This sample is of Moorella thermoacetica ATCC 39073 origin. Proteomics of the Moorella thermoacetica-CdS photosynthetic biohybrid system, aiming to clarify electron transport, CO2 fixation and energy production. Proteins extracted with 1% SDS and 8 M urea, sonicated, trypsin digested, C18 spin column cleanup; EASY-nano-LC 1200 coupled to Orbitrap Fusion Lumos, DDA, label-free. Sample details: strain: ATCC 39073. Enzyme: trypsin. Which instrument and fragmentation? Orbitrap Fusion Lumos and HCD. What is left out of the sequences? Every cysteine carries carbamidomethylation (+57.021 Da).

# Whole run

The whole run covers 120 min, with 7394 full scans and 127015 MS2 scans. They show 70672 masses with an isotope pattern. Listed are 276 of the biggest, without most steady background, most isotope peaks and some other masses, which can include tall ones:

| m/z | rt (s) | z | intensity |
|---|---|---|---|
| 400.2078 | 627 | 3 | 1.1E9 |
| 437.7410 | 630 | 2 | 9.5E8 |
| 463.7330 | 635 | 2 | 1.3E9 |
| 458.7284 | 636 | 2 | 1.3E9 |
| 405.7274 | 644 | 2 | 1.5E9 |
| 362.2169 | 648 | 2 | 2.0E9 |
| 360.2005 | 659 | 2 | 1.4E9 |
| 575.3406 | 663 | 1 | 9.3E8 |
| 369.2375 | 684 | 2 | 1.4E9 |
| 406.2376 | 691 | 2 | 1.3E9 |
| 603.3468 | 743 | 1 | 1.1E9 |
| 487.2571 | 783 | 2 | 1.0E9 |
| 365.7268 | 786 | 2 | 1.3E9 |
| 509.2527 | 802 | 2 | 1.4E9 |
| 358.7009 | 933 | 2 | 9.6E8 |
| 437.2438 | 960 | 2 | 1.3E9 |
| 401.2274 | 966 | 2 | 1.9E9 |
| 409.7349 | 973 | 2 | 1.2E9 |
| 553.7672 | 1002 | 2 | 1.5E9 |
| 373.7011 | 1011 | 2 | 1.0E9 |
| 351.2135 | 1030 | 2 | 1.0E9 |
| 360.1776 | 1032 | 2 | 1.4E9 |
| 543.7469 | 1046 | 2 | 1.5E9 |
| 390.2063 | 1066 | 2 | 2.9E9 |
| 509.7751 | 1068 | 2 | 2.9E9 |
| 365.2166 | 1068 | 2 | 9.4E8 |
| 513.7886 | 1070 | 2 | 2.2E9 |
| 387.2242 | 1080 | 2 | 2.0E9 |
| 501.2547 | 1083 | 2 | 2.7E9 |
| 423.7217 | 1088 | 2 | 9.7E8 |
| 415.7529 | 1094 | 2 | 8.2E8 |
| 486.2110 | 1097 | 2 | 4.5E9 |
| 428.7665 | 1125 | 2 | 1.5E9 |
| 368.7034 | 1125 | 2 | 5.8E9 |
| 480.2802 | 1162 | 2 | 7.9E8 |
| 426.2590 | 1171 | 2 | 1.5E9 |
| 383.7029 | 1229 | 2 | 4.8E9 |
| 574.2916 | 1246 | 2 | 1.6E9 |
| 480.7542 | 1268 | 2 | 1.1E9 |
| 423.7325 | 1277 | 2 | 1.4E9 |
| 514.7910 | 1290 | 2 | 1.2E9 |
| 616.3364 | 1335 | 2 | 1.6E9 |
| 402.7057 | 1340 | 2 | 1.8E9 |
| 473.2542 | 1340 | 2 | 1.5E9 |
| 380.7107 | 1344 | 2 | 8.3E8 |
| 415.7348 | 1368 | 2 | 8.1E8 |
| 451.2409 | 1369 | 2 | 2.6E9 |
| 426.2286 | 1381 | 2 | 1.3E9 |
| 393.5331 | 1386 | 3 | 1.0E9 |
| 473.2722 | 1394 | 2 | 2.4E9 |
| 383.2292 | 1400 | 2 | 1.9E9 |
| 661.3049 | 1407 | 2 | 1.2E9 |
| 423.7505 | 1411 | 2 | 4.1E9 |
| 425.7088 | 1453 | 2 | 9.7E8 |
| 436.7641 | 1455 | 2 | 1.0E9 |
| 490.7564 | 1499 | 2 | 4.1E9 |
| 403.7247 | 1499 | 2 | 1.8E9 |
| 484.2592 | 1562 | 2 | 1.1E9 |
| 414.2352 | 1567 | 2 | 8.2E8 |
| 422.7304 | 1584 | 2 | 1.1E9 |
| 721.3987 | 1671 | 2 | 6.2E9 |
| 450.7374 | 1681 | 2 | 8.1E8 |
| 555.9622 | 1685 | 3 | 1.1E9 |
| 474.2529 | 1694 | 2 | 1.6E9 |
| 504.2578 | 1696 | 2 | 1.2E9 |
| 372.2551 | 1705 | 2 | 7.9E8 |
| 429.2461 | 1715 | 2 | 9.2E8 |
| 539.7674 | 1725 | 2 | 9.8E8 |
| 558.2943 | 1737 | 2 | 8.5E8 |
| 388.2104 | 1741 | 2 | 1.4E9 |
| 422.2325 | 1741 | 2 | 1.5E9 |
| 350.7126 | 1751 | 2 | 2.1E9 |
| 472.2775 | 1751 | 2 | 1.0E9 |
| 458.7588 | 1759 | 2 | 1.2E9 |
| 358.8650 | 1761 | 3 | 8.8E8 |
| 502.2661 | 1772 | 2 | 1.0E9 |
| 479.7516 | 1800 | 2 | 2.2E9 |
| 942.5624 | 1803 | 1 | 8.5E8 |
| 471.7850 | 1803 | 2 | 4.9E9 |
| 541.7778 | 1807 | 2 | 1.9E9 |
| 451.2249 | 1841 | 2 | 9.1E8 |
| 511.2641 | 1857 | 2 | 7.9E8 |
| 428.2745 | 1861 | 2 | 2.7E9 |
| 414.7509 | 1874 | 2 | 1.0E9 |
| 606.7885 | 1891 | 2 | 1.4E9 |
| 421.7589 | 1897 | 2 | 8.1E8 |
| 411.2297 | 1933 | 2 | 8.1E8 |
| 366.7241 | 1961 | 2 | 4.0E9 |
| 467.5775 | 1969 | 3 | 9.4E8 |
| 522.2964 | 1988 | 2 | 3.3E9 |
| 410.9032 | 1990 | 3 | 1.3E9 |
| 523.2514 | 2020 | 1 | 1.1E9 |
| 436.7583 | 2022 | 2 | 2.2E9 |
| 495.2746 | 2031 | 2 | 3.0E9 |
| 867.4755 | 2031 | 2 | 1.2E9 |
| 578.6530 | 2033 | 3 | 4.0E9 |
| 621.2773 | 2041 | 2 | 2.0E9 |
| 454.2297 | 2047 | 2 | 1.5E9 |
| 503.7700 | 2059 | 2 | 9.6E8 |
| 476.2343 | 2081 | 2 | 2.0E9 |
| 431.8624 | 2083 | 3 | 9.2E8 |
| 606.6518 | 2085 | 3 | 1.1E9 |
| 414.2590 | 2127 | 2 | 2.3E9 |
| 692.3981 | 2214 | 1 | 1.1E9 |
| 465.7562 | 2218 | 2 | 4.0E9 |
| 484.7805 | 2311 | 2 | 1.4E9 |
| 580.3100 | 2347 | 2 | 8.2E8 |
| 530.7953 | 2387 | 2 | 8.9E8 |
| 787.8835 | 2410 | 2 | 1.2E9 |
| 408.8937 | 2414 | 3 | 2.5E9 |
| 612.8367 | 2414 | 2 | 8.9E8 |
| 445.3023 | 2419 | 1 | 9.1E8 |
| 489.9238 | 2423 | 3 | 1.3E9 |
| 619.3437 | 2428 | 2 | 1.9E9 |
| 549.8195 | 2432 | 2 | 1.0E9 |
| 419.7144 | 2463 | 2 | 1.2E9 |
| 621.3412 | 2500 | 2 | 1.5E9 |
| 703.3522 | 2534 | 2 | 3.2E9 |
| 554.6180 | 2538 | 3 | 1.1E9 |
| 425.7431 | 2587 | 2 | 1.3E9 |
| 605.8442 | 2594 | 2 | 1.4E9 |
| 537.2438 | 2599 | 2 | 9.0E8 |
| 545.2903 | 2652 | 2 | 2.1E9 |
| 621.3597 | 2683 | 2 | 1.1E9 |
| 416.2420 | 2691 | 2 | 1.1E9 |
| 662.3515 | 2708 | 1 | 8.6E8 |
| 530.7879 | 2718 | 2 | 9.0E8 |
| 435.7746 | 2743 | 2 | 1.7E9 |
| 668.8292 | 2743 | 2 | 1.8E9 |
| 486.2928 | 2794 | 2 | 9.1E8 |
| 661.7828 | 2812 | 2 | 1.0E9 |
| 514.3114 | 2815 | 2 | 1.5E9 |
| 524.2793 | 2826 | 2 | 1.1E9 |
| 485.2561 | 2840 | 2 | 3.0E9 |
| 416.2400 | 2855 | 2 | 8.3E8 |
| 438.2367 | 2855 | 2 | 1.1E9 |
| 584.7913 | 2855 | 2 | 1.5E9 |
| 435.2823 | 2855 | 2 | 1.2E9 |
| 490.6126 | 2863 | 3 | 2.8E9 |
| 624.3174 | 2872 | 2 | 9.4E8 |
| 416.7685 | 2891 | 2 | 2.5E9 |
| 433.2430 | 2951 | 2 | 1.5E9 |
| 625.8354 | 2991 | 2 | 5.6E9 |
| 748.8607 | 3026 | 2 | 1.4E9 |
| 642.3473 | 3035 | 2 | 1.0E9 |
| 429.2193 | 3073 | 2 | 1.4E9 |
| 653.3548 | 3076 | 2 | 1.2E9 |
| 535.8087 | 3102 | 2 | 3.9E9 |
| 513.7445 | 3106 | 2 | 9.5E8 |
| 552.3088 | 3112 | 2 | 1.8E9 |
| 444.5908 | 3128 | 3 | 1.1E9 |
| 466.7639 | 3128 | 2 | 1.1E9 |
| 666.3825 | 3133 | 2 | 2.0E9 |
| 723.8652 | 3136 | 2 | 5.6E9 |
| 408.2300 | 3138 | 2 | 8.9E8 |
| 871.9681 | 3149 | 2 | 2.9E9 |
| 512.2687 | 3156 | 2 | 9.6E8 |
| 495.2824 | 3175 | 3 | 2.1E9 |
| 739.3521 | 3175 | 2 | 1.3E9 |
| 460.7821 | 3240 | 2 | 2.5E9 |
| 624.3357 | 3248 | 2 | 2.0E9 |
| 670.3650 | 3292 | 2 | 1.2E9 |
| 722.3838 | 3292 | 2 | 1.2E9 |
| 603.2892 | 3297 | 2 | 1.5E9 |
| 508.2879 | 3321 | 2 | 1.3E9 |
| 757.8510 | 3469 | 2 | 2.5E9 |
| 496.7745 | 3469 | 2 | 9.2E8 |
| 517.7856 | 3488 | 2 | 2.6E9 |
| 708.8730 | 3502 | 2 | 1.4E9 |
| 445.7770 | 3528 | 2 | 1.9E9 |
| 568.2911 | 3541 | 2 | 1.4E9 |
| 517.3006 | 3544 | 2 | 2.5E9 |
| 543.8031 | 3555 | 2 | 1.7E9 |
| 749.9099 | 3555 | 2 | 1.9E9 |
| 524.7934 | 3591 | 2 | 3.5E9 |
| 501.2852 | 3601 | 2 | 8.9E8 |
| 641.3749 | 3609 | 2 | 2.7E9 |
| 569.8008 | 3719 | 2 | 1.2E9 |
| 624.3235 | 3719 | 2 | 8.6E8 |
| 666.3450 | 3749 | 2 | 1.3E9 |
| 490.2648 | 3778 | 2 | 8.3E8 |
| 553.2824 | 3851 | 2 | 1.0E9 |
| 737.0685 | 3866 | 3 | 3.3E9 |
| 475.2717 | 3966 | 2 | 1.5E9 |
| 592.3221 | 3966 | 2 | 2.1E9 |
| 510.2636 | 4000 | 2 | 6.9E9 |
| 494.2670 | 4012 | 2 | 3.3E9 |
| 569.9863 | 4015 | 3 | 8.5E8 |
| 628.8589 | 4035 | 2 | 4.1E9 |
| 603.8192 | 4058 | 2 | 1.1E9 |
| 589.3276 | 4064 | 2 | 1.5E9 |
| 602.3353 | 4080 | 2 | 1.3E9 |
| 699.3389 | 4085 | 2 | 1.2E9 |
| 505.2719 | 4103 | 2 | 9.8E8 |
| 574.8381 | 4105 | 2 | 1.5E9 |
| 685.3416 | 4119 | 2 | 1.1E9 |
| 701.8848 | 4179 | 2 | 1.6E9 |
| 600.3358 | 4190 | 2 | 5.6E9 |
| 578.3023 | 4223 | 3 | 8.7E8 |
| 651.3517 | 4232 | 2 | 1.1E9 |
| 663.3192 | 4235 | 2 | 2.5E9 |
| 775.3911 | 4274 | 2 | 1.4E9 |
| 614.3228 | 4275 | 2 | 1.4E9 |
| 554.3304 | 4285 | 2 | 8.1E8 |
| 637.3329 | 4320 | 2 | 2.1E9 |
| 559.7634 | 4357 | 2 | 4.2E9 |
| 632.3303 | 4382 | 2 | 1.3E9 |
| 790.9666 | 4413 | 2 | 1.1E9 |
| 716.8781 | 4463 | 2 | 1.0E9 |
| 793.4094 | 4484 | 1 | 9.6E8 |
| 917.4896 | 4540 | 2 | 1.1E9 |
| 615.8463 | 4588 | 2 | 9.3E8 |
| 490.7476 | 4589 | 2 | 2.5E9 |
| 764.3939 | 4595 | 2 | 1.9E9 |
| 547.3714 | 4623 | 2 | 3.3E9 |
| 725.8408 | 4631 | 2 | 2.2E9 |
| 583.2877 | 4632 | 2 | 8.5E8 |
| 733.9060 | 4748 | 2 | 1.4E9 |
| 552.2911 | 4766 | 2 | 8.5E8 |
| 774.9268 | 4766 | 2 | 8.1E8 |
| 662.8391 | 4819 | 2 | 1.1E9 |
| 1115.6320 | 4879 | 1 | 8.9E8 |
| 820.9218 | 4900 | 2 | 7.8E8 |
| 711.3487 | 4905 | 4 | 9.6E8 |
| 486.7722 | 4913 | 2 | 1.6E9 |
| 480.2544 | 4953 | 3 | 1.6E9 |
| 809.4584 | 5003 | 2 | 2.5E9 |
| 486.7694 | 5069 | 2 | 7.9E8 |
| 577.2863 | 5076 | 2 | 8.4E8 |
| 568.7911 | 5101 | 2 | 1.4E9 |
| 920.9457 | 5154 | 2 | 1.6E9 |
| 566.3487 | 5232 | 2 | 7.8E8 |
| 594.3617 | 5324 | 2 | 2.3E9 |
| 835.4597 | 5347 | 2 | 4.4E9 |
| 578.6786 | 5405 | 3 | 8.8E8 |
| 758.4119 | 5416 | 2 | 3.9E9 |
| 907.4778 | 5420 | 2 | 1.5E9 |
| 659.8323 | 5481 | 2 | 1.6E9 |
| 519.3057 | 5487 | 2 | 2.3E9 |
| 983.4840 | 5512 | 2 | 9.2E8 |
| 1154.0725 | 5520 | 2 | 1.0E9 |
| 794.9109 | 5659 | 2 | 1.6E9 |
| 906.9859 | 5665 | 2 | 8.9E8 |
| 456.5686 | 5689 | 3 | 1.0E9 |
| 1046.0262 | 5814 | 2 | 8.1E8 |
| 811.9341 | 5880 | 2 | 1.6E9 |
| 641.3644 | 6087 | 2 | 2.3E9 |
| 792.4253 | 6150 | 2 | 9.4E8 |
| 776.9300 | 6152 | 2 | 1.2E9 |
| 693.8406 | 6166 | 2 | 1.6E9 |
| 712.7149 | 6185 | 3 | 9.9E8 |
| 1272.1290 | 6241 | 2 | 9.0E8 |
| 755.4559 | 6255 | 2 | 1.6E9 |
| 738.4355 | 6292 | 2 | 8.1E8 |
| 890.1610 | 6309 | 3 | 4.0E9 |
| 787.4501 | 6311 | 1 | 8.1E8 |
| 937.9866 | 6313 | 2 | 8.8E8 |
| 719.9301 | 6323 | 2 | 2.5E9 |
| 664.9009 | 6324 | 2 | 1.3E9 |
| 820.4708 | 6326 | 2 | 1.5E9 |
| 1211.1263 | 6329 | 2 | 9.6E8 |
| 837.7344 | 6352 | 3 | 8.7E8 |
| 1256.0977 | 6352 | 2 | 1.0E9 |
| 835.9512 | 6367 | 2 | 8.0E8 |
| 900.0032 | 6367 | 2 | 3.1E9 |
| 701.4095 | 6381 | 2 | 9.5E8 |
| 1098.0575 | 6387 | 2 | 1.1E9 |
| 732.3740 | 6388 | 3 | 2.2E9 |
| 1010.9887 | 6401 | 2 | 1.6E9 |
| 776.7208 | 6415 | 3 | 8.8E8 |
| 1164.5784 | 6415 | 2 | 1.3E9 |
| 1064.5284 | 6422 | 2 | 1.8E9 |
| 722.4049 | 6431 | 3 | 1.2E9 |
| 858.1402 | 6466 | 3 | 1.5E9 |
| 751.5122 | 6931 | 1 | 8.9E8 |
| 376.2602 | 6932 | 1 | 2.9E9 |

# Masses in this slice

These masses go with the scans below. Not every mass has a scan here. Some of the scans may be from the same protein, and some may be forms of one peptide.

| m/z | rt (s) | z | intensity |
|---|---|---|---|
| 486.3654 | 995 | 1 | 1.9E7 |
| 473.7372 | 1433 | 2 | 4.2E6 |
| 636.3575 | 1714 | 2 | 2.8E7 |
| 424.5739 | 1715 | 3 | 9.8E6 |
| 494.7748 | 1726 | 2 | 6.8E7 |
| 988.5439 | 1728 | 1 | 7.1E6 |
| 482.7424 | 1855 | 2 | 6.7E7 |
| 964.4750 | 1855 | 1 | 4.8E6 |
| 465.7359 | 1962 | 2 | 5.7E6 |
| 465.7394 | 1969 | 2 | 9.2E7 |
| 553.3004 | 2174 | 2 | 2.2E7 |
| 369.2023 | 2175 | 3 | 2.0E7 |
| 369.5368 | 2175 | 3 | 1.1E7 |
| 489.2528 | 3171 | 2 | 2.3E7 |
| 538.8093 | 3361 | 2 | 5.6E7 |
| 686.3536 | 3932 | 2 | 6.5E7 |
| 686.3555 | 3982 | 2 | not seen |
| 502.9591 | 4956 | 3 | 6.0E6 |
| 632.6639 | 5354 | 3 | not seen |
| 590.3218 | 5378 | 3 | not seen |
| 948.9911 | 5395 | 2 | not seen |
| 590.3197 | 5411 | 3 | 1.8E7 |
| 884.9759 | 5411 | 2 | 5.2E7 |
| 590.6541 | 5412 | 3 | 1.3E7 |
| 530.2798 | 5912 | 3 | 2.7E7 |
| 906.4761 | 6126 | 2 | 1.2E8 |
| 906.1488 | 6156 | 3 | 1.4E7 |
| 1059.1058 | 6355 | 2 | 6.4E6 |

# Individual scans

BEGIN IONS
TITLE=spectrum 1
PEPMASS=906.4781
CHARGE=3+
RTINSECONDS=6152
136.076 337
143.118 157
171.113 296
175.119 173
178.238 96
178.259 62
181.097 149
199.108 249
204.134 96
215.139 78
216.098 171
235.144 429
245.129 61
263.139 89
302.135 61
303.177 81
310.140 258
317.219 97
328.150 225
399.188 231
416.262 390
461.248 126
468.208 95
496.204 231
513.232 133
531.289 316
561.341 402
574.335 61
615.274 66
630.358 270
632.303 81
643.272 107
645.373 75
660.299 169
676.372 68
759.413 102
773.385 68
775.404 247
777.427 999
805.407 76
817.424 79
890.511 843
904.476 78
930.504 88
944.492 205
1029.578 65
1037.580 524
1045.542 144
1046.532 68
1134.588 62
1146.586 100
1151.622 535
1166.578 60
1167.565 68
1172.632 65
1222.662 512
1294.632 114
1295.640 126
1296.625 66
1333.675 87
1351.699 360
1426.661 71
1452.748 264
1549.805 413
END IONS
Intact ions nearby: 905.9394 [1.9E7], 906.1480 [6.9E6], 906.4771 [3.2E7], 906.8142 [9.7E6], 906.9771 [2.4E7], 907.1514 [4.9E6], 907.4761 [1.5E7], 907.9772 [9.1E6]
What each peak is: 1151.622 = y22-H2O^2; 944.492 = y9; 175.119 = y1; 1045.542 = y10; 461.248 = y4; 759.413 = y7; 1146.586 = y11; 215.139 = a2; 645.373 = y6; 1172.632 = b11; 574.335 = y5
Interpretation: ELPGSPHEVLLVLDATTGQNALSQAR as its M+1 isotope
Reliability: good
Not ruled out: none
Protein: Signal recognition particle receptor FtsY (ftsY, Q2RJW2)

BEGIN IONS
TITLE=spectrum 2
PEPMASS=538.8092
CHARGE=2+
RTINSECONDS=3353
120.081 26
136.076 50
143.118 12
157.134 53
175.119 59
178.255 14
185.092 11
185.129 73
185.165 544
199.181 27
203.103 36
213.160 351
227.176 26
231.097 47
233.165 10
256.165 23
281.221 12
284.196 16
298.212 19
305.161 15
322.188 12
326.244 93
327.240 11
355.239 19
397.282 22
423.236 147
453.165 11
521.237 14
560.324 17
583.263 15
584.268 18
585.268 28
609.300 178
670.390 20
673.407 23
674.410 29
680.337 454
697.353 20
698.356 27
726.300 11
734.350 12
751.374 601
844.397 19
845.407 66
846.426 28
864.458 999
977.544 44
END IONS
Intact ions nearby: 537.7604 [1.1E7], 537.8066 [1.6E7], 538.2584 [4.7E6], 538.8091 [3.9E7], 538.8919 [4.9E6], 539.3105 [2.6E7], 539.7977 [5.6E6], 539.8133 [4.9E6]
What each peak is: 864.458 = y8; 751.374 = y7; 185.165 = a2; 680.337 = y6; 213.160 = b2; 609.300 = y5; 423.236 = y3; 326.244 = b3; 185.129 = int. LA; 175.119 = y1; 157.134 = int. LA-CO; 977.544 = y9; 199.181 = int. IL-CO; 120.081 = immonium F; 227.176 = int. IL; 256.165 = int. LAA; 397.282 = b4; 298.212 = int. ILA; 305.161 = y2-NH3; 521.237 = y4-NH3; 322.188 = y2; 734.350 = y7-NH3
Interpretation: VILAAADTFR
Reliability: fair
Not ruled out: VLLAAADTFR - speculative
Protein: Signal recognition particle receptor FtsY (ftsY, Q2RJW2)

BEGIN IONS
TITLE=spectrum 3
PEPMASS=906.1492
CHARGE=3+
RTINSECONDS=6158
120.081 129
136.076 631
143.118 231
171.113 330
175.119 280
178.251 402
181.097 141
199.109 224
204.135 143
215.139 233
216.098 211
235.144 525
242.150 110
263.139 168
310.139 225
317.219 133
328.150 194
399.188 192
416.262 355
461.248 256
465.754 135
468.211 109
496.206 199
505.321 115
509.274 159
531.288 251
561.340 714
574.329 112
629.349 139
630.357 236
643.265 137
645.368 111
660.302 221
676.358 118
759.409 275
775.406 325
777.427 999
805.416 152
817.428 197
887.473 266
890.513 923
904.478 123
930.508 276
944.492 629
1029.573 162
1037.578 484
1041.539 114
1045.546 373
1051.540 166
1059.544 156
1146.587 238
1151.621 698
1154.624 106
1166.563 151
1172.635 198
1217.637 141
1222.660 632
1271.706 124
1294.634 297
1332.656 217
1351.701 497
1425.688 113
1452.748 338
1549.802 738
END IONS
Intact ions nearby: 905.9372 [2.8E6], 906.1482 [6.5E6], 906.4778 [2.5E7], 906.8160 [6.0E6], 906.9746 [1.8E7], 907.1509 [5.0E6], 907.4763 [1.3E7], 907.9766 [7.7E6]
What each peak is: 1151.621 = y22-H2O^2; 944.492 = y9; 1045.546 = y10; 175.119 = y1; 759.409 = y7; 887.473 = y8; 461.248 = y4; 1146.587 = y11; 215.139 = a2; 1332.656 = y13; 1172.635 = b11; 1059.544 = b10; 1217.637 = y12; 1271.706 = b12; 1041.539 = b10-H2O; 574.329 = y5; 645.368 = y6; 1154.624 = b11-H2O
Interpretation: ELPGSPHEVLLVLDATTGQNALSQAR
Reliability: firm
Not ruled out: none
Protein: Signal recognition particle receptor FtsY (ftsY, Q2RJW2)
Probably co-isolated: YVPTEANFIFVDIQR/2 at m/z 906.47, with 263.139 = b2; 416.262 = y3; 531.288 = y4; 630.357 = y5; 777.427 = y6; 890.513 = y7; 1037.578 = y8; 1222.660 = y10; 1351.701 = y11; 1452.748 = y12; 1549.802 = y13

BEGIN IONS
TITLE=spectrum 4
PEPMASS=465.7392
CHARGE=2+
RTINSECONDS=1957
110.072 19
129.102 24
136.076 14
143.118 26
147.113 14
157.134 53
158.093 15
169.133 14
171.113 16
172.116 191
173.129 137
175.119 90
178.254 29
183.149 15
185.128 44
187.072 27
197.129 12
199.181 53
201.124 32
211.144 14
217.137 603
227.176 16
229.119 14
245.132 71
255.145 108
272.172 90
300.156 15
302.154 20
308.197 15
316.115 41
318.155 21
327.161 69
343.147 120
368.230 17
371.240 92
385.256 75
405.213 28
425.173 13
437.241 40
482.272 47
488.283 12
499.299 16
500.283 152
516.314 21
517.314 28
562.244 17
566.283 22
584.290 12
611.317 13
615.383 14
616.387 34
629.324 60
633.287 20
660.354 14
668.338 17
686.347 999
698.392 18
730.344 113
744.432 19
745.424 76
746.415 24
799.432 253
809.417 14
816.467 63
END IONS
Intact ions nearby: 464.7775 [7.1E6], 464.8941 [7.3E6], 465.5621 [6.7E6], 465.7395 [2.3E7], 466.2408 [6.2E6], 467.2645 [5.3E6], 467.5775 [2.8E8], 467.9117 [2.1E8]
What each peak is: 686.347 = y6; 217.137 = a2; 799.432 = y7; 500.283 = y4; 255.145 = y2-NH3; 371.240 = y3; 175.119 = y1; 272.172 = y2; 245.132 = b2; 629.324 = y5; 482.272 = y4-H2O; 316.115 = int. GEE; 201.124 = int. EV-CO; 187.072 = int. GE; 143.118 = int. LG-CO; 302.154 = b3; 668.338 = y6-H2O; 171.113 = int. LG; 158.093 = y1-NH3; 300.156 = int. LGE; 169.133 = int. VP-CO; 229.119 = int. EV; 611.317 = y5-H2O; 197.129 = int. VP
Interpretation: MLGEEVPR
Reliability: firm
Not ruled out: none
Protein: Signal recognition particle receptor FtsY (ftsY, Q2RJW2)

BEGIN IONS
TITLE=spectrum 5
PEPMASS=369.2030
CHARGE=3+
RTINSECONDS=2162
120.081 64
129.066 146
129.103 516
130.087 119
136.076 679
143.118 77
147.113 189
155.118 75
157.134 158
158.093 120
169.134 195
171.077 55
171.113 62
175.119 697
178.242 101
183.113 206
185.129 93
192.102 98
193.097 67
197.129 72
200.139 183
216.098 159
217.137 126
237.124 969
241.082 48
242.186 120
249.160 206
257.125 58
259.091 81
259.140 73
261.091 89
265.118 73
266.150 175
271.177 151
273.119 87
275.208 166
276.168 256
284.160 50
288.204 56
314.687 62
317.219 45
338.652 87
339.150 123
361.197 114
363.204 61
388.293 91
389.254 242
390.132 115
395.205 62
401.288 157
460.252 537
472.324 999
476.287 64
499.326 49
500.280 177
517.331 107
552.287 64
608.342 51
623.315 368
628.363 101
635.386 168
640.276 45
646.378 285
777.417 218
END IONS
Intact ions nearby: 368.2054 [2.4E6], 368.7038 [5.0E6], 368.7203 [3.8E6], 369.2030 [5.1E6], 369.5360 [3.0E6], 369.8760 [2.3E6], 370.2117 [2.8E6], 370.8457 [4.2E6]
What each peak is: 129.103 = y1-H2O; 646.378 = y5; 777.417 = y6; 147.113 = y1; 275.208 = y2; 216.098 = b2; 130.087 = y1-NH3; 517.331 = y4; 628.363 = y5-H2O; 388.293 = y3; 314.687 = y5-H2O^2; 499.326 = y4-H2O
Interpretation: TNLMEELKK
Reliability: good
Not ruled out: none
Protein: Signal recognition particle receptor FtsY (ftsY, Q2RJW2)

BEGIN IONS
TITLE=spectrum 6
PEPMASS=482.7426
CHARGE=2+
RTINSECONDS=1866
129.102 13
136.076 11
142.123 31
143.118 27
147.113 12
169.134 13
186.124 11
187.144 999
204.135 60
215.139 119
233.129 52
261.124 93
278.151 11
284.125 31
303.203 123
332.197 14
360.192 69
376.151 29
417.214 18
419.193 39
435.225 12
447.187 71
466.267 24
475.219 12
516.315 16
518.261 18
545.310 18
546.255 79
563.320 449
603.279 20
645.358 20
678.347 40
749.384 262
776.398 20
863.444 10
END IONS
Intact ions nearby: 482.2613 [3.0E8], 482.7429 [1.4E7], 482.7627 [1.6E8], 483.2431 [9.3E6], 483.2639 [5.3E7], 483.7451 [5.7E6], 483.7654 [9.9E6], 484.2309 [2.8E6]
What each peak is: 776.398 = y6; 645.358 = y5; 516.315 = y4; 863.444 = y7
Interpretation: TSMELVER
Reliability: good
Not ruled out: none
Protein: Signal recognition particle receptor FtsY (ftsY, Q2RJW2)
Probably co-isolated: TIADPYVGK/2 at m/z 482.26, with 147.113 = y1; 204.135 = y2; 215.139 = b2; 303.203 = y3; 466.267 = y4; 563.320 = y5; 678.347 = y6; 749.384 = y7

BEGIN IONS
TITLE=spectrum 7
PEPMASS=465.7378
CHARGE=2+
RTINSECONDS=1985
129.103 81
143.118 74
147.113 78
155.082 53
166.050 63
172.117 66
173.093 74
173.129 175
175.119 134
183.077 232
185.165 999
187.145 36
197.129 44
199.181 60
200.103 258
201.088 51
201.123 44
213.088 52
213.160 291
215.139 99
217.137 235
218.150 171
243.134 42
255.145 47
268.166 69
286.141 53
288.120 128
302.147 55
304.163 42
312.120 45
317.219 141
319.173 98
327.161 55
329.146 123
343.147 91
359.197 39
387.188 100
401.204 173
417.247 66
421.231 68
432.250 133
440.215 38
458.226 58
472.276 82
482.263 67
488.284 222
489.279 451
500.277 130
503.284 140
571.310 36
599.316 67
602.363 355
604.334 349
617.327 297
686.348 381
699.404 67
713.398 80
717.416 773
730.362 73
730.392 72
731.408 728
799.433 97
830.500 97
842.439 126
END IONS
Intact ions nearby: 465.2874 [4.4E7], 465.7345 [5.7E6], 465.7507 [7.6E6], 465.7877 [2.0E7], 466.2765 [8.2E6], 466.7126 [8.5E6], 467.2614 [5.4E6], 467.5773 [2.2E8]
The same precursor as scan 4 and at about the same time. Shared peaks include that scan's y1, y4, y6 and y7.
What each peak is: 686.348 = y6; 217.137 = a2; 175.119 = y1; 500.277 = y4; 799.433 = y7; 482.263 = y4-H2O; 255.145 = y2-NH3
Interpretation: MLGEEVPR
Reliability: good
Not ruled out: none
Protein: Signal recognition particle receptor FtsY (ftsY, Q2RJW2)
Probably co-isolated: VILTADVAK/2 at m/z 465.29, with 147.113 = y1; 213.160 = b2; 218.150 = y2; 317.219 = y3; 503.284 = y5; 604.334 = y6; 717.416 = y7; 830.500 = y8

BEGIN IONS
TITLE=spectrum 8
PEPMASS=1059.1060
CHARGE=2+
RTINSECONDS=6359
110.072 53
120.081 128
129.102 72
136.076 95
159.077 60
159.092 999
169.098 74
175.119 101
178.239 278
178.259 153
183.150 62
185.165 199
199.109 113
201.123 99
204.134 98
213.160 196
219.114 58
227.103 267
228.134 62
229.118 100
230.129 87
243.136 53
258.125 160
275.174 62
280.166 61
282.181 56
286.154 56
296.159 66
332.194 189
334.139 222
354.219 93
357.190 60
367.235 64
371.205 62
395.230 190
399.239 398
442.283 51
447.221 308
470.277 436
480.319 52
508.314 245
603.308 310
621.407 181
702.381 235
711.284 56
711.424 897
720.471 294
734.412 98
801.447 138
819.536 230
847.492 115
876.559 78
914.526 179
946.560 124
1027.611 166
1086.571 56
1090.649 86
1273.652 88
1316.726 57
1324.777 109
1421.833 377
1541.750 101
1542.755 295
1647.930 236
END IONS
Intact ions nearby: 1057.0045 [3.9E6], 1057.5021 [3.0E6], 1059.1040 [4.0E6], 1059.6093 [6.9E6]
What each peak is: 159.092 = immonium W; 711.424 = y15^2; 470.277 = b4; 399.239 = b3; 1421.833 = y15; 603.308 = y7; 447.221 = y5; 227.103 = int. PE; 508.314 = int. PPTVI; 1647.930 = y17; 702.381 = y8; 185.165 = a2; 213.160 = b2; 395.230 = int. PPTV; 332.194 = y4; 914.526 = y10; 1027.611 = y11; 258.125 = int. WA; 801.447 = y9; 199.109 = int. PT; 1324.777 = y14; 201.123 = int. TV; 204.134 = y2; 230.129 = int. WA-CO; 169.098 = int. AP; 129.102 = y1-H2O; 296.159 = int. PPT; 275.174 = y3; 357.190 = int. VWA; 286.154 = int. VW; 442.283 = a4
Interpretation: LVWAPEPPTVILVVGVN[+0.9840]GAGK
Reliability: firm
Not ruled out: none
Protein: Signal recognition particle receptor FtsY (ftsY, Q2RJW2)

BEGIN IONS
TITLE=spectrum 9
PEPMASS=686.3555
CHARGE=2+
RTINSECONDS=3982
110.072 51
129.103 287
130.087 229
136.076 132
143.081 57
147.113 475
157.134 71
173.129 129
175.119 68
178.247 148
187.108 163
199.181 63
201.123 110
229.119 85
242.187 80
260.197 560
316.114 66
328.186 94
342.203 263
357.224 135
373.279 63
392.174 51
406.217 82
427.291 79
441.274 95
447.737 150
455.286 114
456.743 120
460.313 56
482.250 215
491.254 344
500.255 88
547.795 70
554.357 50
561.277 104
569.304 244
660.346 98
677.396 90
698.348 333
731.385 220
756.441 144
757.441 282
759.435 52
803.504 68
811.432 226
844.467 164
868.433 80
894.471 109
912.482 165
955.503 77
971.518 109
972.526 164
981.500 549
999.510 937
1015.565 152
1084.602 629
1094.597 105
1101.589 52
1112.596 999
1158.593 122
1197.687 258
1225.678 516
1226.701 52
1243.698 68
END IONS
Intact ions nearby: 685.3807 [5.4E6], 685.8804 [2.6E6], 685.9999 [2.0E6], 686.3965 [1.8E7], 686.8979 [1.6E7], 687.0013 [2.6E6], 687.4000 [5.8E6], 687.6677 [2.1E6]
What each peak is: 811.432 = b9; 731.385 = y6; 972.526 = y8; 844.467 = y7; 1158.593 = y10; 561.277 = y4; 660.346 = y5; 955.503 = y8-NH3; 175.119 = y1; 143.081 = b2
Interpretation: AAAGEQLAVWAER
Reliability: good
Not ruled out: none
Protein: Signal recognition particle receptor FtsY (ftsY, Q2RJW2)
Probably co-isolated: SIRPDEITSILK/2 at m/z 686.40, with 147.113 = y1; 201.123 = b2; 260.197 = y2; 357.224 = b3; 373.279 = y3; 460.313 = y4; 569.304 = b5; 698.348 = b6; 912.482 = b8; 999.510 = b9; 1015.565 = y9; 1112.596 = b10; 1225.678 = b11

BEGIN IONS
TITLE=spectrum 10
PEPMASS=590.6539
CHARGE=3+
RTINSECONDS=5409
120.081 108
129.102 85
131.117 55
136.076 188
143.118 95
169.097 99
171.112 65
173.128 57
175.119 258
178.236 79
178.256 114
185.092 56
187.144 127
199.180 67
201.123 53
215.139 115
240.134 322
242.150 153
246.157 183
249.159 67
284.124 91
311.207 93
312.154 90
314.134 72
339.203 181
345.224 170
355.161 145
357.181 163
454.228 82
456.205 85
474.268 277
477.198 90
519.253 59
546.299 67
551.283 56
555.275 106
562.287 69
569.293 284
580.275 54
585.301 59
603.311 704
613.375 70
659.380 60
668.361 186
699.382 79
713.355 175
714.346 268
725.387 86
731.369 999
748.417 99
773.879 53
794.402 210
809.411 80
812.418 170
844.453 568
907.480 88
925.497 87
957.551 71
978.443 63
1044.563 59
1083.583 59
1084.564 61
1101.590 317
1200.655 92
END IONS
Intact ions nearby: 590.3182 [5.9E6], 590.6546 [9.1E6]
What each peak is: 731.369 = y6; 603.311 = y5; 844.453 = y7; 240.134 = int. PAA; 1101.590 = y10; 569.293 = b6; 474.268 = y4; 714.346 = y6-NH3; 175.119 = y1; 794.402 = b9-H2O; 668.361 = b7; 246.157 = y2; 339.203 = int. PAAV; 713.355 = y6-H2O; 345.224 = y3; 812.418 = b9; 357.181 = y6-H2O^2; 242.150 = int. LQ; 355.161 = int. DPAA; 187.144 = a2; 215.139 = b2; 169.097 = int. PA; 143.118 = int. AV-CO; 1200.655 = y11; 284.124 = int. DPA; 312.154 = b3-H2O; 925.497 = b10; 725.387 = b8; 314.134 = int. TDP; 171.112 = int. AV; 1084.564 = y10-NH3; 1044.563 = y9; 1083.583 = y10-H2O; 585.301 = y5-H2O; 173.128 = int. SL-CO; 551.283 = b6-H2O; 201.123 = int. SL
Interpretation: ITDPAAVGSLLQEEVAR as its M+1 isotope
Reliability: firm
Not ruled out: none
Protein: Signal recognition particle receptor FtsY (ftsY, Q2RJW2)

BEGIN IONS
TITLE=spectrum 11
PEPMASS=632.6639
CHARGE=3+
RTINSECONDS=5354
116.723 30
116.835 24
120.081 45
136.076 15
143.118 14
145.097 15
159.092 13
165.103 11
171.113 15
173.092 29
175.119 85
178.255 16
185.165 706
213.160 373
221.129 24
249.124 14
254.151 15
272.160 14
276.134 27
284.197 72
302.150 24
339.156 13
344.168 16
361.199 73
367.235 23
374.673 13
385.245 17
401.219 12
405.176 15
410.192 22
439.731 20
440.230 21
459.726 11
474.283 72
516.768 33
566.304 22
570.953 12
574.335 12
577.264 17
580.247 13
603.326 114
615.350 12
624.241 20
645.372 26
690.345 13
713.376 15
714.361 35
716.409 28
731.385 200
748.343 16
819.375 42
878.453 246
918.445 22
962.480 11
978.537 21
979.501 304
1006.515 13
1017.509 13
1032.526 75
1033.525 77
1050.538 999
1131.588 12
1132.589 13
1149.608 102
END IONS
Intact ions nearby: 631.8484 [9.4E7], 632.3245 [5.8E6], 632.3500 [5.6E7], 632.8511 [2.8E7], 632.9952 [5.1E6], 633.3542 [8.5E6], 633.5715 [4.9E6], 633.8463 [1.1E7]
What each peak is: 175.119 = y1; 819.375 = b9; 716.409 = y7; 645.372 = y6; 918.445 = b10; 410.192 = b9^2; 566.304 = y11-NH3^2; 978.537 = y9; 440.230 = y8^2; 748.343 = b8; 136.076 = immonium Y; 1017.509 = b11; 580.247 = b6; 339.156 = b7^2; 374.673 = b8^2; 574.335 = y5; 459.726 = b10^2
Interpretation: HQAGADPAAVVYAAIQSAR
Reliability: good
Not ruled out: none
Protein: Signal recognition particle receptor FtsY (ftsY, Q2RJW2)
Probably co-isolated: IVATFQELWR/2 at m/z 631.85, with 213.160 = b2; 284.197 = b3; 361.199 = y2; 385.245 = b4; 474.283 = y3; 603.326 = y4; 731.385 = y5; 878.453 = y6; 979.501 = y7; 1050.538 = y8; 1149.608 = y9

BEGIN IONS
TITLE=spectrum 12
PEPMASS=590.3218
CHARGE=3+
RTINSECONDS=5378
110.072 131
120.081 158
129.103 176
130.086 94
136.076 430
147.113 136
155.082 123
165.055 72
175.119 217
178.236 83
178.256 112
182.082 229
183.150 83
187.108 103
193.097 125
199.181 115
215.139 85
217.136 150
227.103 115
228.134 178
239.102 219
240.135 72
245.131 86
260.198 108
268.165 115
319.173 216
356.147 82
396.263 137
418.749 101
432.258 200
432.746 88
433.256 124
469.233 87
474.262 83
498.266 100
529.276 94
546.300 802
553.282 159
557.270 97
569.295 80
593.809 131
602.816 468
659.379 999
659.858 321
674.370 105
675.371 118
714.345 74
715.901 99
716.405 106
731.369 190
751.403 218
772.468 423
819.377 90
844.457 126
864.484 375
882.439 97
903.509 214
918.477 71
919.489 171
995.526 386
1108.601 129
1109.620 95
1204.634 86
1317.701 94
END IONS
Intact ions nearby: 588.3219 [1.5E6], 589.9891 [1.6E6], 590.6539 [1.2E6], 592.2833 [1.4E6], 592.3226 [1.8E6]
What each peak is: 175.119 = y1; 731.369 = y6; 844.457 = y7; 215.139 = b2; 474.262 = y4; 569.295 = b6; 714.345 = y6-NH3
Interpretation: ITDPAAVGSLLQEEVAR
Reliability: good
Not ruled out: none
Protein: Signal recognition particle receptor FtsY (ftsY, Q2RJW2)

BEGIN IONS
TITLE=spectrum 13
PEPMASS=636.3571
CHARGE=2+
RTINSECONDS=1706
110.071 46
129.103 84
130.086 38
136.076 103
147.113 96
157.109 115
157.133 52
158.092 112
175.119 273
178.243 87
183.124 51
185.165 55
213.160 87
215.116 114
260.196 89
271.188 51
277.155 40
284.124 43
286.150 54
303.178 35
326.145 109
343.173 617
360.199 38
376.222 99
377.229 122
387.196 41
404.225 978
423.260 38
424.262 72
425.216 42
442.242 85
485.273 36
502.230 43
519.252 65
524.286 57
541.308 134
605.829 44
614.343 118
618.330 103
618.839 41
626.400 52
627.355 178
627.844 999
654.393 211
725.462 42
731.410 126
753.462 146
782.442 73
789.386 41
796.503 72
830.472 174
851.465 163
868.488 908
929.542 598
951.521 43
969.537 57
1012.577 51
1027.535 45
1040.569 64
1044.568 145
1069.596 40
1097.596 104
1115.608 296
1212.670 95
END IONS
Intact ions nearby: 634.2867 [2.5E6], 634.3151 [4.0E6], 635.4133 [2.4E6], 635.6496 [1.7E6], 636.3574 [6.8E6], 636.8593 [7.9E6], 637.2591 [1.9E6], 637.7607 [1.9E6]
What each peak is: 627.844 = prec-NH3^2; 404.225 = y4; 868.488 = b8; 343.173 = b3; 929.542 = y9; 1115.608 = y11; 175.119 = y1; 654.393 = b6; 627.355 = prec-H2O^2; 830.472 = y8; 851.465 = b8-NH3; 753.462 = b7; 1044.568 = y10; 541.308 = b5; 731.410 = y7; 157.109 = y1-H2O; 215.116 = y2-NH3; 158.092 = y1-NH3; 326.145 = b3-NH3; 1097.596 = b11; 213.160 = int. VL; 442.242 = b4; 519.252 = y5; 1040.569 = b10; 969.537 = b9; 524.286 = b5-NH3; 185.165 = int. VL-CO; 286.150 = y3-NH3; 626.400 = a6; 1012.577 = a10; 1027.535 = y10-NH3; 951.521 = b9-H2O; 502.230 = y5-NH3; 725.462 = a7; 425.216 = b4-NH3; 387.196 = y4-NH3; 1069.596 = a11; 485.273 = b9^2; 303.178 = y3
Interpretation: RADVVLVDTAGR
Reliability: firm
Not ruled out: none
Protein: Signal recognition particle receptor FtsY (ftsY, Q2RJW2)

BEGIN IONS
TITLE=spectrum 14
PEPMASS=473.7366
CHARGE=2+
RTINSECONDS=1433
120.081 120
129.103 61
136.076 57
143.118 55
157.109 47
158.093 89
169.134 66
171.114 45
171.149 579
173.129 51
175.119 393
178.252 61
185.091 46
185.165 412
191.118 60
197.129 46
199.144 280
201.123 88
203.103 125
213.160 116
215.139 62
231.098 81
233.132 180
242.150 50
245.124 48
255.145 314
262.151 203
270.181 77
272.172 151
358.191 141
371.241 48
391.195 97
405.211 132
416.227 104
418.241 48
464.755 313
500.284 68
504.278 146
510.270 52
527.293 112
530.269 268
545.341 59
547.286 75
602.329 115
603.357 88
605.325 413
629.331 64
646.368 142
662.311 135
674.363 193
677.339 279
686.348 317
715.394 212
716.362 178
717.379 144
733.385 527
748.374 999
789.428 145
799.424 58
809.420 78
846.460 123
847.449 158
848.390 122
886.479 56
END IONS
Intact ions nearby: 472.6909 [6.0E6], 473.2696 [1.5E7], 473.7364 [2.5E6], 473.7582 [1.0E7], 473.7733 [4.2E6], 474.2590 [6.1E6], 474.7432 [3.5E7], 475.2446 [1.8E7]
Compared with scan 4, this peptide measures about 15.99 Da heavier. Shared peaks include scan 4's y1, y2, y3, y4, y5 and y6.
What each peak is: 175.119 = y1; 686.348 = y6; 255.145 = y2-NH3; 233.132 = a2; 272.172 = y2; 158.093 = y1-NH3; 500.284 = y4; 629.331 = y5; 371.241 = y3; 157.109 = y1-H2O; 197.129 = b2-CH4SO
Interpretation: M[+15.9949]LGEEVPR
Reliability: firm
Not ruled out: none
Protein: Signal recognition particle receptor FtsY (ftsY, Q2RJW2)

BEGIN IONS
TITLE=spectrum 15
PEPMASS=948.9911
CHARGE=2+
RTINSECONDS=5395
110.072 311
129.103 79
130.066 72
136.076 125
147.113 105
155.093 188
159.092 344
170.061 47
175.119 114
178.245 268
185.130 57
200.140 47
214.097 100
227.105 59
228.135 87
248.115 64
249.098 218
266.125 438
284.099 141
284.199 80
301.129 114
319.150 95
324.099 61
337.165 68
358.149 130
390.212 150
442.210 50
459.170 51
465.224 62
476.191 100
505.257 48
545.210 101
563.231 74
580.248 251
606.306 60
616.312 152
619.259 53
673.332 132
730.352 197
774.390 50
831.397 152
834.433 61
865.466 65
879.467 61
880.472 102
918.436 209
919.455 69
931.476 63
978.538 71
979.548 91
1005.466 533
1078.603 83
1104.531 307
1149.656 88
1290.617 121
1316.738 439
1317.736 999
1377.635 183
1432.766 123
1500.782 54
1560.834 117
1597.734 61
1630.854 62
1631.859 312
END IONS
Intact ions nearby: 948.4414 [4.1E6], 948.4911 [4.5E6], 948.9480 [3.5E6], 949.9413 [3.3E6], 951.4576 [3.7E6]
What each peak is: 1317.736 = y13 M+1; 1316.738 = y13; 266.125 = b2; 1631.859 = y17 M+1; 110.072 = immonium H; 580.248 = b6; 249.098 = b2-NH3; 918.436 = b10; 136.076 = immonium Y; 175.119 = y1; 880.472 = y8 M+1; 319.150 = b3-H2O; 979.548 = y9 M+1; 978.538 = y9; 337.165 = b3; 248.115 = b2-H2O; 1630.854 = y17; 465.224 = b5; 879.467 = y8
Interpretation: HQAGADPAAVVYAAIQSAR as its M+1 isotope
Reliability: good
Not ruled out: none
Protein: Signal recognition particle receptor FtsY (ftsY, Q2RJW2)

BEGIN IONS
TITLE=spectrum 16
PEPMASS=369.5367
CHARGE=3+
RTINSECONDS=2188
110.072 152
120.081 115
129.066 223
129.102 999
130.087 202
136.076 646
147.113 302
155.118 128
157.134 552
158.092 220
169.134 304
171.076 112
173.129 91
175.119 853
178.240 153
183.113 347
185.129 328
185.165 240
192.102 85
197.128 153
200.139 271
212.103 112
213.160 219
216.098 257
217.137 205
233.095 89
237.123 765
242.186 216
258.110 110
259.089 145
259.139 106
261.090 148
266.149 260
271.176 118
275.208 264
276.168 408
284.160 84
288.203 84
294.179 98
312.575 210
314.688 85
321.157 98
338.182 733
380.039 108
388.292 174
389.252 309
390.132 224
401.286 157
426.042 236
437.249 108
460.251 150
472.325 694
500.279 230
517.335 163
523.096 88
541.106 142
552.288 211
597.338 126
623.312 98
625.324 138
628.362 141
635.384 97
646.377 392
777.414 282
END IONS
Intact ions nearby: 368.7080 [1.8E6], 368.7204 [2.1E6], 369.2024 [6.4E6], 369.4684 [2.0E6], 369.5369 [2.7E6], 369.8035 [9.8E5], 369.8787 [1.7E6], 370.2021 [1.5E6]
What each peak is: 129.102 = y1-H2O; 646.377 = y5; 147.113 = y1; 777.414 = y6; 275.208 = y2; 216.098 = b2; 130.087 = y1-NH3; 388.292 = y3; 517.335 = y4; 628.362 = y5-H2O; 314.688 = y5-H2O^2
Interpretation: TNLMEELKK as its M+1 isotope
Reliability: firm
Not ruled out: none
Protein: Signal recognition particle receptor FtsY (ftsY, Q2RJW2)

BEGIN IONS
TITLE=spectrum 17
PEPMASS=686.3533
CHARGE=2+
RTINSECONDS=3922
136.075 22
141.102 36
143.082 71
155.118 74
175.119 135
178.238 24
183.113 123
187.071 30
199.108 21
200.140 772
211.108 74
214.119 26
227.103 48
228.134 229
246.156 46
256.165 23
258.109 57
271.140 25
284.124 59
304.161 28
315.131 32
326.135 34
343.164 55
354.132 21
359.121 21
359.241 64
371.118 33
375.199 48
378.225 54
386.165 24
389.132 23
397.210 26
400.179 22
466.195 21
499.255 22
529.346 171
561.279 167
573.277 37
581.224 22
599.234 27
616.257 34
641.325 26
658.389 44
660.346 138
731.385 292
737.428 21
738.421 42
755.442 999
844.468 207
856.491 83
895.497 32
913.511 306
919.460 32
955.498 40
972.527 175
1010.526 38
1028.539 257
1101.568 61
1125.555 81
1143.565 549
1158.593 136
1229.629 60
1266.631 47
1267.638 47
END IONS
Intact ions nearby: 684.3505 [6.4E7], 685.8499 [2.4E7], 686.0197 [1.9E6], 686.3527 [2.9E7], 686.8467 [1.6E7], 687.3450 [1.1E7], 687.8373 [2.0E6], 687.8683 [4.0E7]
The same precursor as scan 9. Shared peaks include scan 9's b2, y1, y4, y5, y6, y7, y8 and y10.
What each peak is: 731.385 = y6; 844.468 = y7; 972.527 = y8; 561.279 = y4; 660.346 = y5; 1158.593 = y10; 175.119 = y1; 143.082 = b2; 1101.568 = y9; 1229.629 = y11; 258.109 = int. AGE; 375.199 = y3; 955.498 = y8-NH3; 315.131 = int. GEQ; 304.161 = y2; 214.119 = b3; 641.325 = b7; 271.140 = b4; 386.165 = int. AGEQ; 400.179 = b5
Interpretation: AAAGEQLAVWAER
Reliability: firm
Not ruled out: none
Protein: Signal recognition particle receptor FtsY (ftsY, Q2RJW2)
Probably co-isolated: NLDDGTPEGLLAR/2 at m/z 685.85, with 228.134 = b2; 246.156 = y2; 343.164 = b3; 359.241 = y3; 529.346 = y5; 616.257 = b6; 658.389 = y6; 755.442 = y7; 856.491 = y8; 913.511 = y9; 1028.539 = y10; 1143.565 = y11

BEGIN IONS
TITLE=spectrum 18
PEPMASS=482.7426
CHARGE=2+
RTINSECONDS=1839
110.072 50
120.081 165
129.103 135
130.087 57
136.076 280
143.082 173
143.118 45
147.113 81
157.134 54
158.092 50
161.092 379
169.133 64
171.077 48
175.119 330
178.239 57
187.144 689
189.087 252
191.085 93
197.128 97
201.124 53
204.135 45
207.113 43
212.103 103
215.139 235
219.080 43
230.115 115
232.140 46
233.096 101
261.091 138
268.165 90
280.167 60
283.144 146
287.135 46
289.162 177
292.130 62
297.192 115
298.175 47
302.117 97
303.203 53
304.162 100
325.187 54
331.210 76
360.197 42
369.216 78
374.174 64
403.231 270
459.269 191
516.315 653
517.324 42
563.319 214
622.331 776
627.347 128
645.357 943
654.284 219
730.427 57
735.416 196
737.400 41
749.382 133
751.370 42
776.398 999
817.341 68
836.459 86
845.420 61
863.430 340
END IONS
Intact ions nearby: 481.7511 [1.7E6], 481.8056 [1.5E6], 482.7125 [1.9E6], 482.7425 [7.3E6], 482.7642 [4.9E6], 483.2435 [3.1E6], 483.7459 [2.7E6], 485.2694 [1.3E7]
The same precursor as scan 6 and at about the same time. The peaks in common include that scan's y4, y5, y6 and y7.
What each peak is: 776.398 = y6; 645.357 = y5; 516.315 = y4; 161.092 = a2; 863.430 = y7; 175.119 = y1; 403.231 = y3; 189.087 = b2; 261.091 = int. ME; 627.347 = y5-H2O; 233.096 = int. ME-CO; 304.162 = y2; 302.117 = b3-H2O; 191.085 = int. SM-CO; 374.174 = int. MEL; 292.130 = a3; 845.420 = y7-H2O; 158.092 = y1-NH3; 171.077 = b2-H2O; 287.135 = y2-NH3; 219.080 = int. SM
Interpretation: TSMELVER
Reliability: firm
Not ruled out: none
Protein: Signal recognition particle receptor FtsY (ftsY, Q2RJW2)
Probably co-isolated: GATLYQVGR/2 at m/z 482.76, with 230.115 = b3; 232.140 = y2; 331.210 = y3; 459.269 = y4; 622.331 = y5; 735.416 = y6; 836.459 = y7

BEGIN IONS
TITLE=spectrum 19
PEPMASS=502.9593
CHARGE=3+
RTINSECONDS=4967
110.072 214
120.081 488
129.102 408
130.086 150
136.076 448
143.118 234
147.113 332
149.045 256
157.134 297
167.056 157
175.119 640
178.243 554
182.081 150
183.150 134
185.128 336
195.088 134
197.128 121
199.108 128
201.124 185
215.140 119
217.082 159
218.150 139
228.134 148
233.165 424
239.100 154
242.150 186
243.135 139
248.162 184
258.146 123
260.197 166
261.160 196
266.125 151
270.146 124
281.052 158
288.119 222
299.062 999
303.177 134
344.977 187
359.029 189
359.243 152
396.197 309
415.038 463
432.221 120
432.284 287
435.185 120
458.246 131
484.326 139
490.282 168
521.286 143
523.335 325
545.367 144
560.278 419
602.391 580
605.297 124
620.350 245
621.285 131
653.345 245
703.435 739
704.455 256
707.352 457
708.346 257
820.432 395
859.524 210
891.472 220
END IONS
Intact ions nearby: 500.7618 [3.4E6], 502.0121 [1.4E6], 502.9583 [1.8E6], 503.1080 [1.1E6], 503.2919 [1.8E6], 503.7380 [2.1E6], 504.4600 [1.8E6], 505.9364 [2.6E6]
What each peak is: 703.435 = y7; 602.391 = y6; 120.081 = immonium F; 233.165 = a2; 129.102 = y1-H2O; 147.113 = y1; 432.284 = y4; 288.119 = int. SEA; 859.524 = y9; 261.160 = b2; 242.150 = int. GIA; 248.162 = y2; 130.086 = y1-NH3; 228.134 = int. AVG; 545.367 = y5; 258.146 = int. GVT
Interpretation: LFSEAVGVTGIALTK as its M+1 isotope
Reliability: firm
Not ruled out: none
Protein: Signal recognition particle receptor FtsY (ftsY, Q2RJW2)

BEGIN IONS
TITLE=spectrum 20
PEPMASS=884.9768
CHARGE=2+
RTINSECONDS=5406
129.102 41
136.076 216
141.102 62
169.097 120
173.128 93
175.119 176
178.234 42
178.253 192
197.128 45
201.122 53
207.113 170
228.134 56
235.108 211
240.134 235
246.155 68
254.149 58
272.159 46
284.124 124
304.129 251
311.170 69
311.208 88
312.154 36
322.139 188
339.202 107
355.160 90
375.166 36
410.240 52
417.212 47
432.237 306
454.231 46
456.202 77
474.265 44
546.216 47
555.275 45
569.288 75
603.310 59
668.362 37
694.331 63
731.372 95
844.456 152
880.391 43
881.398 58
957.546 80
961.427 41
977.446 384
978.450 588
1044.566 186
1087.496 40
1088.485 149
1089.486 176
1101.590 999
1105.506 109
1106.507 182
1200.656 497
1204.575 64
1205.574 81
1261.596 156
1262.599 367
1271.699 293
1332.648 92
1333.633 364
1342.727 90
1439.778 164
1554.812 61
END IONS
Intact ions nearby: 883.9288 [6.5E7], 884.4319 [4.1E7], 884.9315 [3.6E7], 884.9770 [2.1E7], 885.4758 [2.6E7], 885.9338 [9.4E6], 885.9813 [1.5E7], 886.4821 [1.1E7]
Same neutral mass as scan 12, in a different charge state and at about the same time. The peaks in common include scan 12's b6, y1, y4, y6 and y7.
What each peak is: 1101.590 = y10; 1200.656 = y11; 1271.699 = y12; 240.134 = int. PAA; 1044.566 = y9; 175.119 = y1; 1439.778 = y14; 844.456 = y7; 284.124 = int. DPA; 339.202 = int. PAAV; 731.372 = y6; 1342.727 = y13; 355.160 = int. DPAA; 957.546 = y8; 569.288 = b6; 246.155 = y2; 1554.812 = y15; 603.310 = y5; 228.134 = int. AVG; 197.128 = b2-H2O; 474.265 = y4; 668.362 = b7; 312.154 = b3-H2O
Interpretation: ITDPAAVGSLLQEEVAR
Reliability: firm
Not ruled out: none
Protein: Signal recognition particle receptor FtsY (ftsY, Q2RJW2)
Probably co-isolated: YASIAGVQPGEFDWAR/2 at m/z 883.93, with 235.108 = b2; 322.139 = b3; 432.237 = y3; 694.331 = y5; 880.391 = y7; 977.446 = y8; 1105.506 = y9; 1204.575 = y10; 1261.596 = y11

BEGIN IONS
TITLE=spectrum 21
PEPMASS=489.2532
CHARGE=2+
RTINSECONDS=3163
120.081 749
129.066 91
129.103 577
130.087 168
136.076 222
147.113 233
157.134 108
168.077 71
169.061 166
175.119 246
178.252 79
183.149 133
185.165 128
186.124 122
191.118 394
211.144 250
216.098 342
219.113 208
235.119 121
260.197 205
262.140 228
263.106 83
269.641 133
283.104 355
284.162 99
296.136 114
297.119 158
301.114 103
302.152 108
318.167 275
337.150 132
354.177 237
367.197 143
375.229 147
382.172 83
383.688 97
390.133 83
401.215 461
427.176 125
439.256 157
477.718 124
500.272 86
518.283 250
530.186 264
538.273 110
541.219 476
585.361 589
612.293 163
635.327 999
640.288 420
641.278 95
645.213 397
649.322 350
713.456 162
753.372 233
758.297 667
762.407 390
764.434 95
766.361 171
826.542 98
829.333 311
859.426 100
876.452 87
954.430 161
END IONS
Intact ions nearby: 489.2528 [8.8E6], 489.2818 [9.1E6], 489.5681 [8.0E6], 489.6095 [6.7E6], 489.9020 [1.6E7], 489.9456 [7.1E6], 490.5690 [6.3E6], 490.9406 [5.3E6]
Against scan 5, the neutral mass is about 128.10 Da lighter. The peaks in common include scan 5's b2 and y1. Shifted by that mass: that scan's y3 to 260.197 (y2 here), y5 to 518.283 (y4 here), y6 to 649.322 (y5 here).
What each peak is: 129.103 = y1-H2O; 762.407 = y6; 649.322 = y5; 216.098 = b2; 518.283 = y4; 147.113 = y1; 260.197 = y2; 130.087 = y1-NH3; 859.426 = y7-NH3; 876.452 = y7; 500.272 = y4-H2O
Interpretation: TNLMEELK
Reliability: good
Not ruled out: none
Protein: Signal recognition particle receptor FtsY (ftsY, Q2RJW2)
Probably co-isolated: EGNVLGMMPHPER/3 at m/z 489.57, with 175.119 = y1; 301.114 = b3; 401.215 = y3; 538.273 = y4; 635.327 = y5; 954.430 = y8

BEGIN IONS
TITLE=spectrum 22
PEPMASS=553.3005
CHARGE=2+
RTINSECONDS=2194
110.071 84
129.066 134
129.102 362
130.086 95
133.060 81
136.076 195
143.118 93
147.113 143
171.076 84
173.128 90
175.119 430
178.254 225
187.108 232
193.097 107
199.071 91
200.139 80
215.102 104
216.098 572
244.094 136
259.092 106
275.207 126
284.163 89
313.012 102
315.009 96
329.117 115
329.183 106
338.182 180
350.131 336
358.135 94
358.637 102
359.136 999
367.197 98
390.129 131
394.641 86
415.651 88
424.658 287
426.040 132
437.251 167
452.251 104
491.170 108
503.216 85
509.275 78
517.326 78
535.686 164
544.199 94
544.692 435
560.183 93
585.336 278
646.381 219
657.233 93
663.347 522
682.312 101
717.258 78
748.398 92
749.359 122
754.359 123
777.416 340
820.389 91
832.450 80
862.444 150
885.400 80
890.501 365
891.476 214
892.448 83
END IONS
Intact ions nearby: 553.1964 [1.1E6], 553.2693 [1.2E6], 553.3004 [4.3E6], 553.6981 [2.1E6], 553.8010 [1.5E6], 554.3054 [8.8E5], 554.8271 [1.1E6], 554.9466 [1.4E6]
The same neutral mass as scan 5, at another charge. Recurring here: scan 5's b2, y1, y2, y5 and y6.
What each peak is: 216.098 = b2; 890.501 = y7; 129.102 = y1-H2O; 777.416 = y6; 646.381 = y5; 147.113 = y1; 275.207 = y2; 329.183 = b3; 130.086 = y1-NH3; 199.071 = b2-NH3
Interpretation: TNLMEELKK
Reliability: firm
Not ruled out: none
Protein: Signal recognition particle receptor FtsY (ftsY, Q2RJW2)

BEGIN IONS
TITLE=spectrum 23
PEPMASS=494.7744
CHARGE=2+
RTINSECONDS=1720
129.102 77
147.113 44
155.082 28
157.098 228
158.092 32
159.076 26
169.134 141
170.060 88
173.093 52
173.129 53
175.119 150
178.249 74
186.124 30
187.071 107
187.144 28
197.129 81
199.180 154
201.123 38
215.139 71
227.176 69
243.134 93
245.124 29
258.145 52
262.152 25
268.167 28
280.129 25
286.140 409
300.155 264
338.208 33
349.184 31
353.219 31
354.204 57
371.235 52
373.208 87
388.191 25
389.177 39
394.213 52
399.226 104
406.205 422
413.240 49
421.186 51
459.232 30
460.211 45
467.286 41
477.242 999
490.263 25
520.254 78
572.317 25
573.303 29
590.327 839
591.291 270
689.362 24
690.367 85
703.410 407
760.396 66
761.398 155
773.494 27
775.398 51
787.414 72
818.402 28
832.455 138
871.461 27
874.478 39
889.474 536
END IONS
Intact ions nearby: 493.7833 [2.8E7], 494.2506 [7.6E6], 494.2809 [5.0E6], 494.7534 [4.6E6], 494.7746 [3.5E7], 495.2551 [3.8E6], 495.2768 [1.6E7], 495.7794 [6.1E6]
What each peak is: 477.242 = y5; 590.327 = y6; 889.474 = y9; 406.205 = y4; 286.140 = b3; 703.410 = y7; 300.155 = int. GEL; 157.098 = b2; 199.180 = int. LL-CO; 175.119 = y1; 832.455 = y8; 187.071 = int. GE; 399.226 = b4; 243.134 = int. EL; 129.102 = a2; 215.139 = int. EL-CO; 227.176 = int. LL; 258.145 = a3; 413.240 = int. GELL; 460.211 = y5-NH3; 389.177 = y4-NH3; 158.092 = y1-NH3; 349.184 = y3; 459.232 = y5-H2O; 573.303 = y6-NH3; 245.124 = y2-NH3; 871.461 = y9-H2O; 159.076 = int. GE-CO; 572.317 = y6-H2O; 388.191 = y4-H2O; 262.152 = y2
Interpretation: VGELLAGSSR
Reliability: firm
Not ruled out: none
Protein: Signal recognition particle receptor FtsY (ftsY, Q2RJW2)
Probably co-isolated: EAPVAVMDR/2 at m/z 494.25, with 421.186 = y3; 520.254 = y4; 591.291 = y5; 787.414 = y7

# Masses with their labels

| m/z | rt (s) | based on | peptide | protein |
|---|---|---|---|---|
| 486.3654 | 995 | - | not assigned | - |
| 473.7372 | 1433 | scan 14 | M[+15.9949]LGEEVPR | ftsY |
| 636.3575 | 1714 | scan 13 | RADVVLVDTAGR | ftsY |
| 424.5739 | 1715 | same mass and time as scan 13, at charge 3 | RADVVLVDTAGR | ftsY |
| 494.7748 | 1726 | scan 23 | VGELLAGSSR | ftsY |
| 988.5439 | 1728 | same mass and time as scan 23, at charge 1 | VGELLAGSSR | ftsY |
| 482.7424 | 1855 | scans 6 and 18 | TSMELVER | ftsY |
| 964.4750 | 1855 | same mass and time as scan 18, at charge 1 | TSMELVER | ftsY |
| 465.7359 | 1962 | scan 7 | MLGEEVPR | ftsY |
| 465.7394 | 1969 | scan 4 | MLGEEVPR | ftsY |
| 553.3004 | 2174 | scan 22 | TNLMEELKK | ftsY |
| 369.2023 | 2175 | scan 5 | TNLMEELKK | ftsY |
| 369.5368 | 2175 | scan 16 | TNLMEELKK as its M+1 isotope | ftsY |
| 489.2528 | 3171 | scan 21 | TNLMEELK | ftsY |
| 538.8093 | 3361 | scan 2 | VILAAADTFR (I or L uncertain) | ftsY |
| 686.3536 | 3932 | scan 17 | AAAGEQLAVWAER | ftsY |
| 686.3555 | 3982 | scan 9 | AAAGEQLAVWAER | ftsY |
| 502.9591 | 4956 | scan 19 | LFSEAVGVTGIALTK as its M+1 isotope | ftsY |
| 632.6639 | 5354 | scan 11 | HQAGADPAAVVYAAIQSAR | ftsY |
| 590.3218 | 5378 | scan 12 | ITDPAAVGSLLQEEVAR | ftsY |
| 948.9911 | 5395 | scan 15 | HQAGADPAAVVYAAIQSAR as its M+1 isotope | ftsY |
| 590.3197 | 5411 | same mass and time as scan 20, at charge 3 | ITDPAAVGSLLQEEVAR | ftsY |
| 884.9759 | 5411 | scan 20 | ITDPAAVGSLLQEEVAR | ftsY |
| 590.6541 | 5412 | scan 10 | ITDPAAVGSLLQEEVAR as its M+1 isotope | ftsY |
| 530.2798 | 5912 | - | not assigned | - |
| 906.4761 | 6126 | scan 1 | ELPGSPHEVLLVLDATTGQNALSQAR as its M+1 isotope | ftsY |
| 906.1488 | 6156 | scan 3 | ELPGSPHEVLLVLDATTGQNALSQAR | ftsY |
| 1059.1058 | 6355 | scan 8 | LVWAPEPPTVILVVGVN[+0.9840]GAGK | ftsY |

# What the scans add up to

- Scans 1, 2, 3, 4, 5, 6, 7, 8, 9, 10, 11, 12, 13, 14, 15, 16, 17, 18, 19, 20, 21, 22 and 23: 13 peptides of Signal recognition particle receptor FtsY (ftsY, Q2RJW2). These scans cover residues 22-31, 53-60, 70-115, 133-155, 163-181, 184-195, 200-208 and 216-256 of its 311 residues.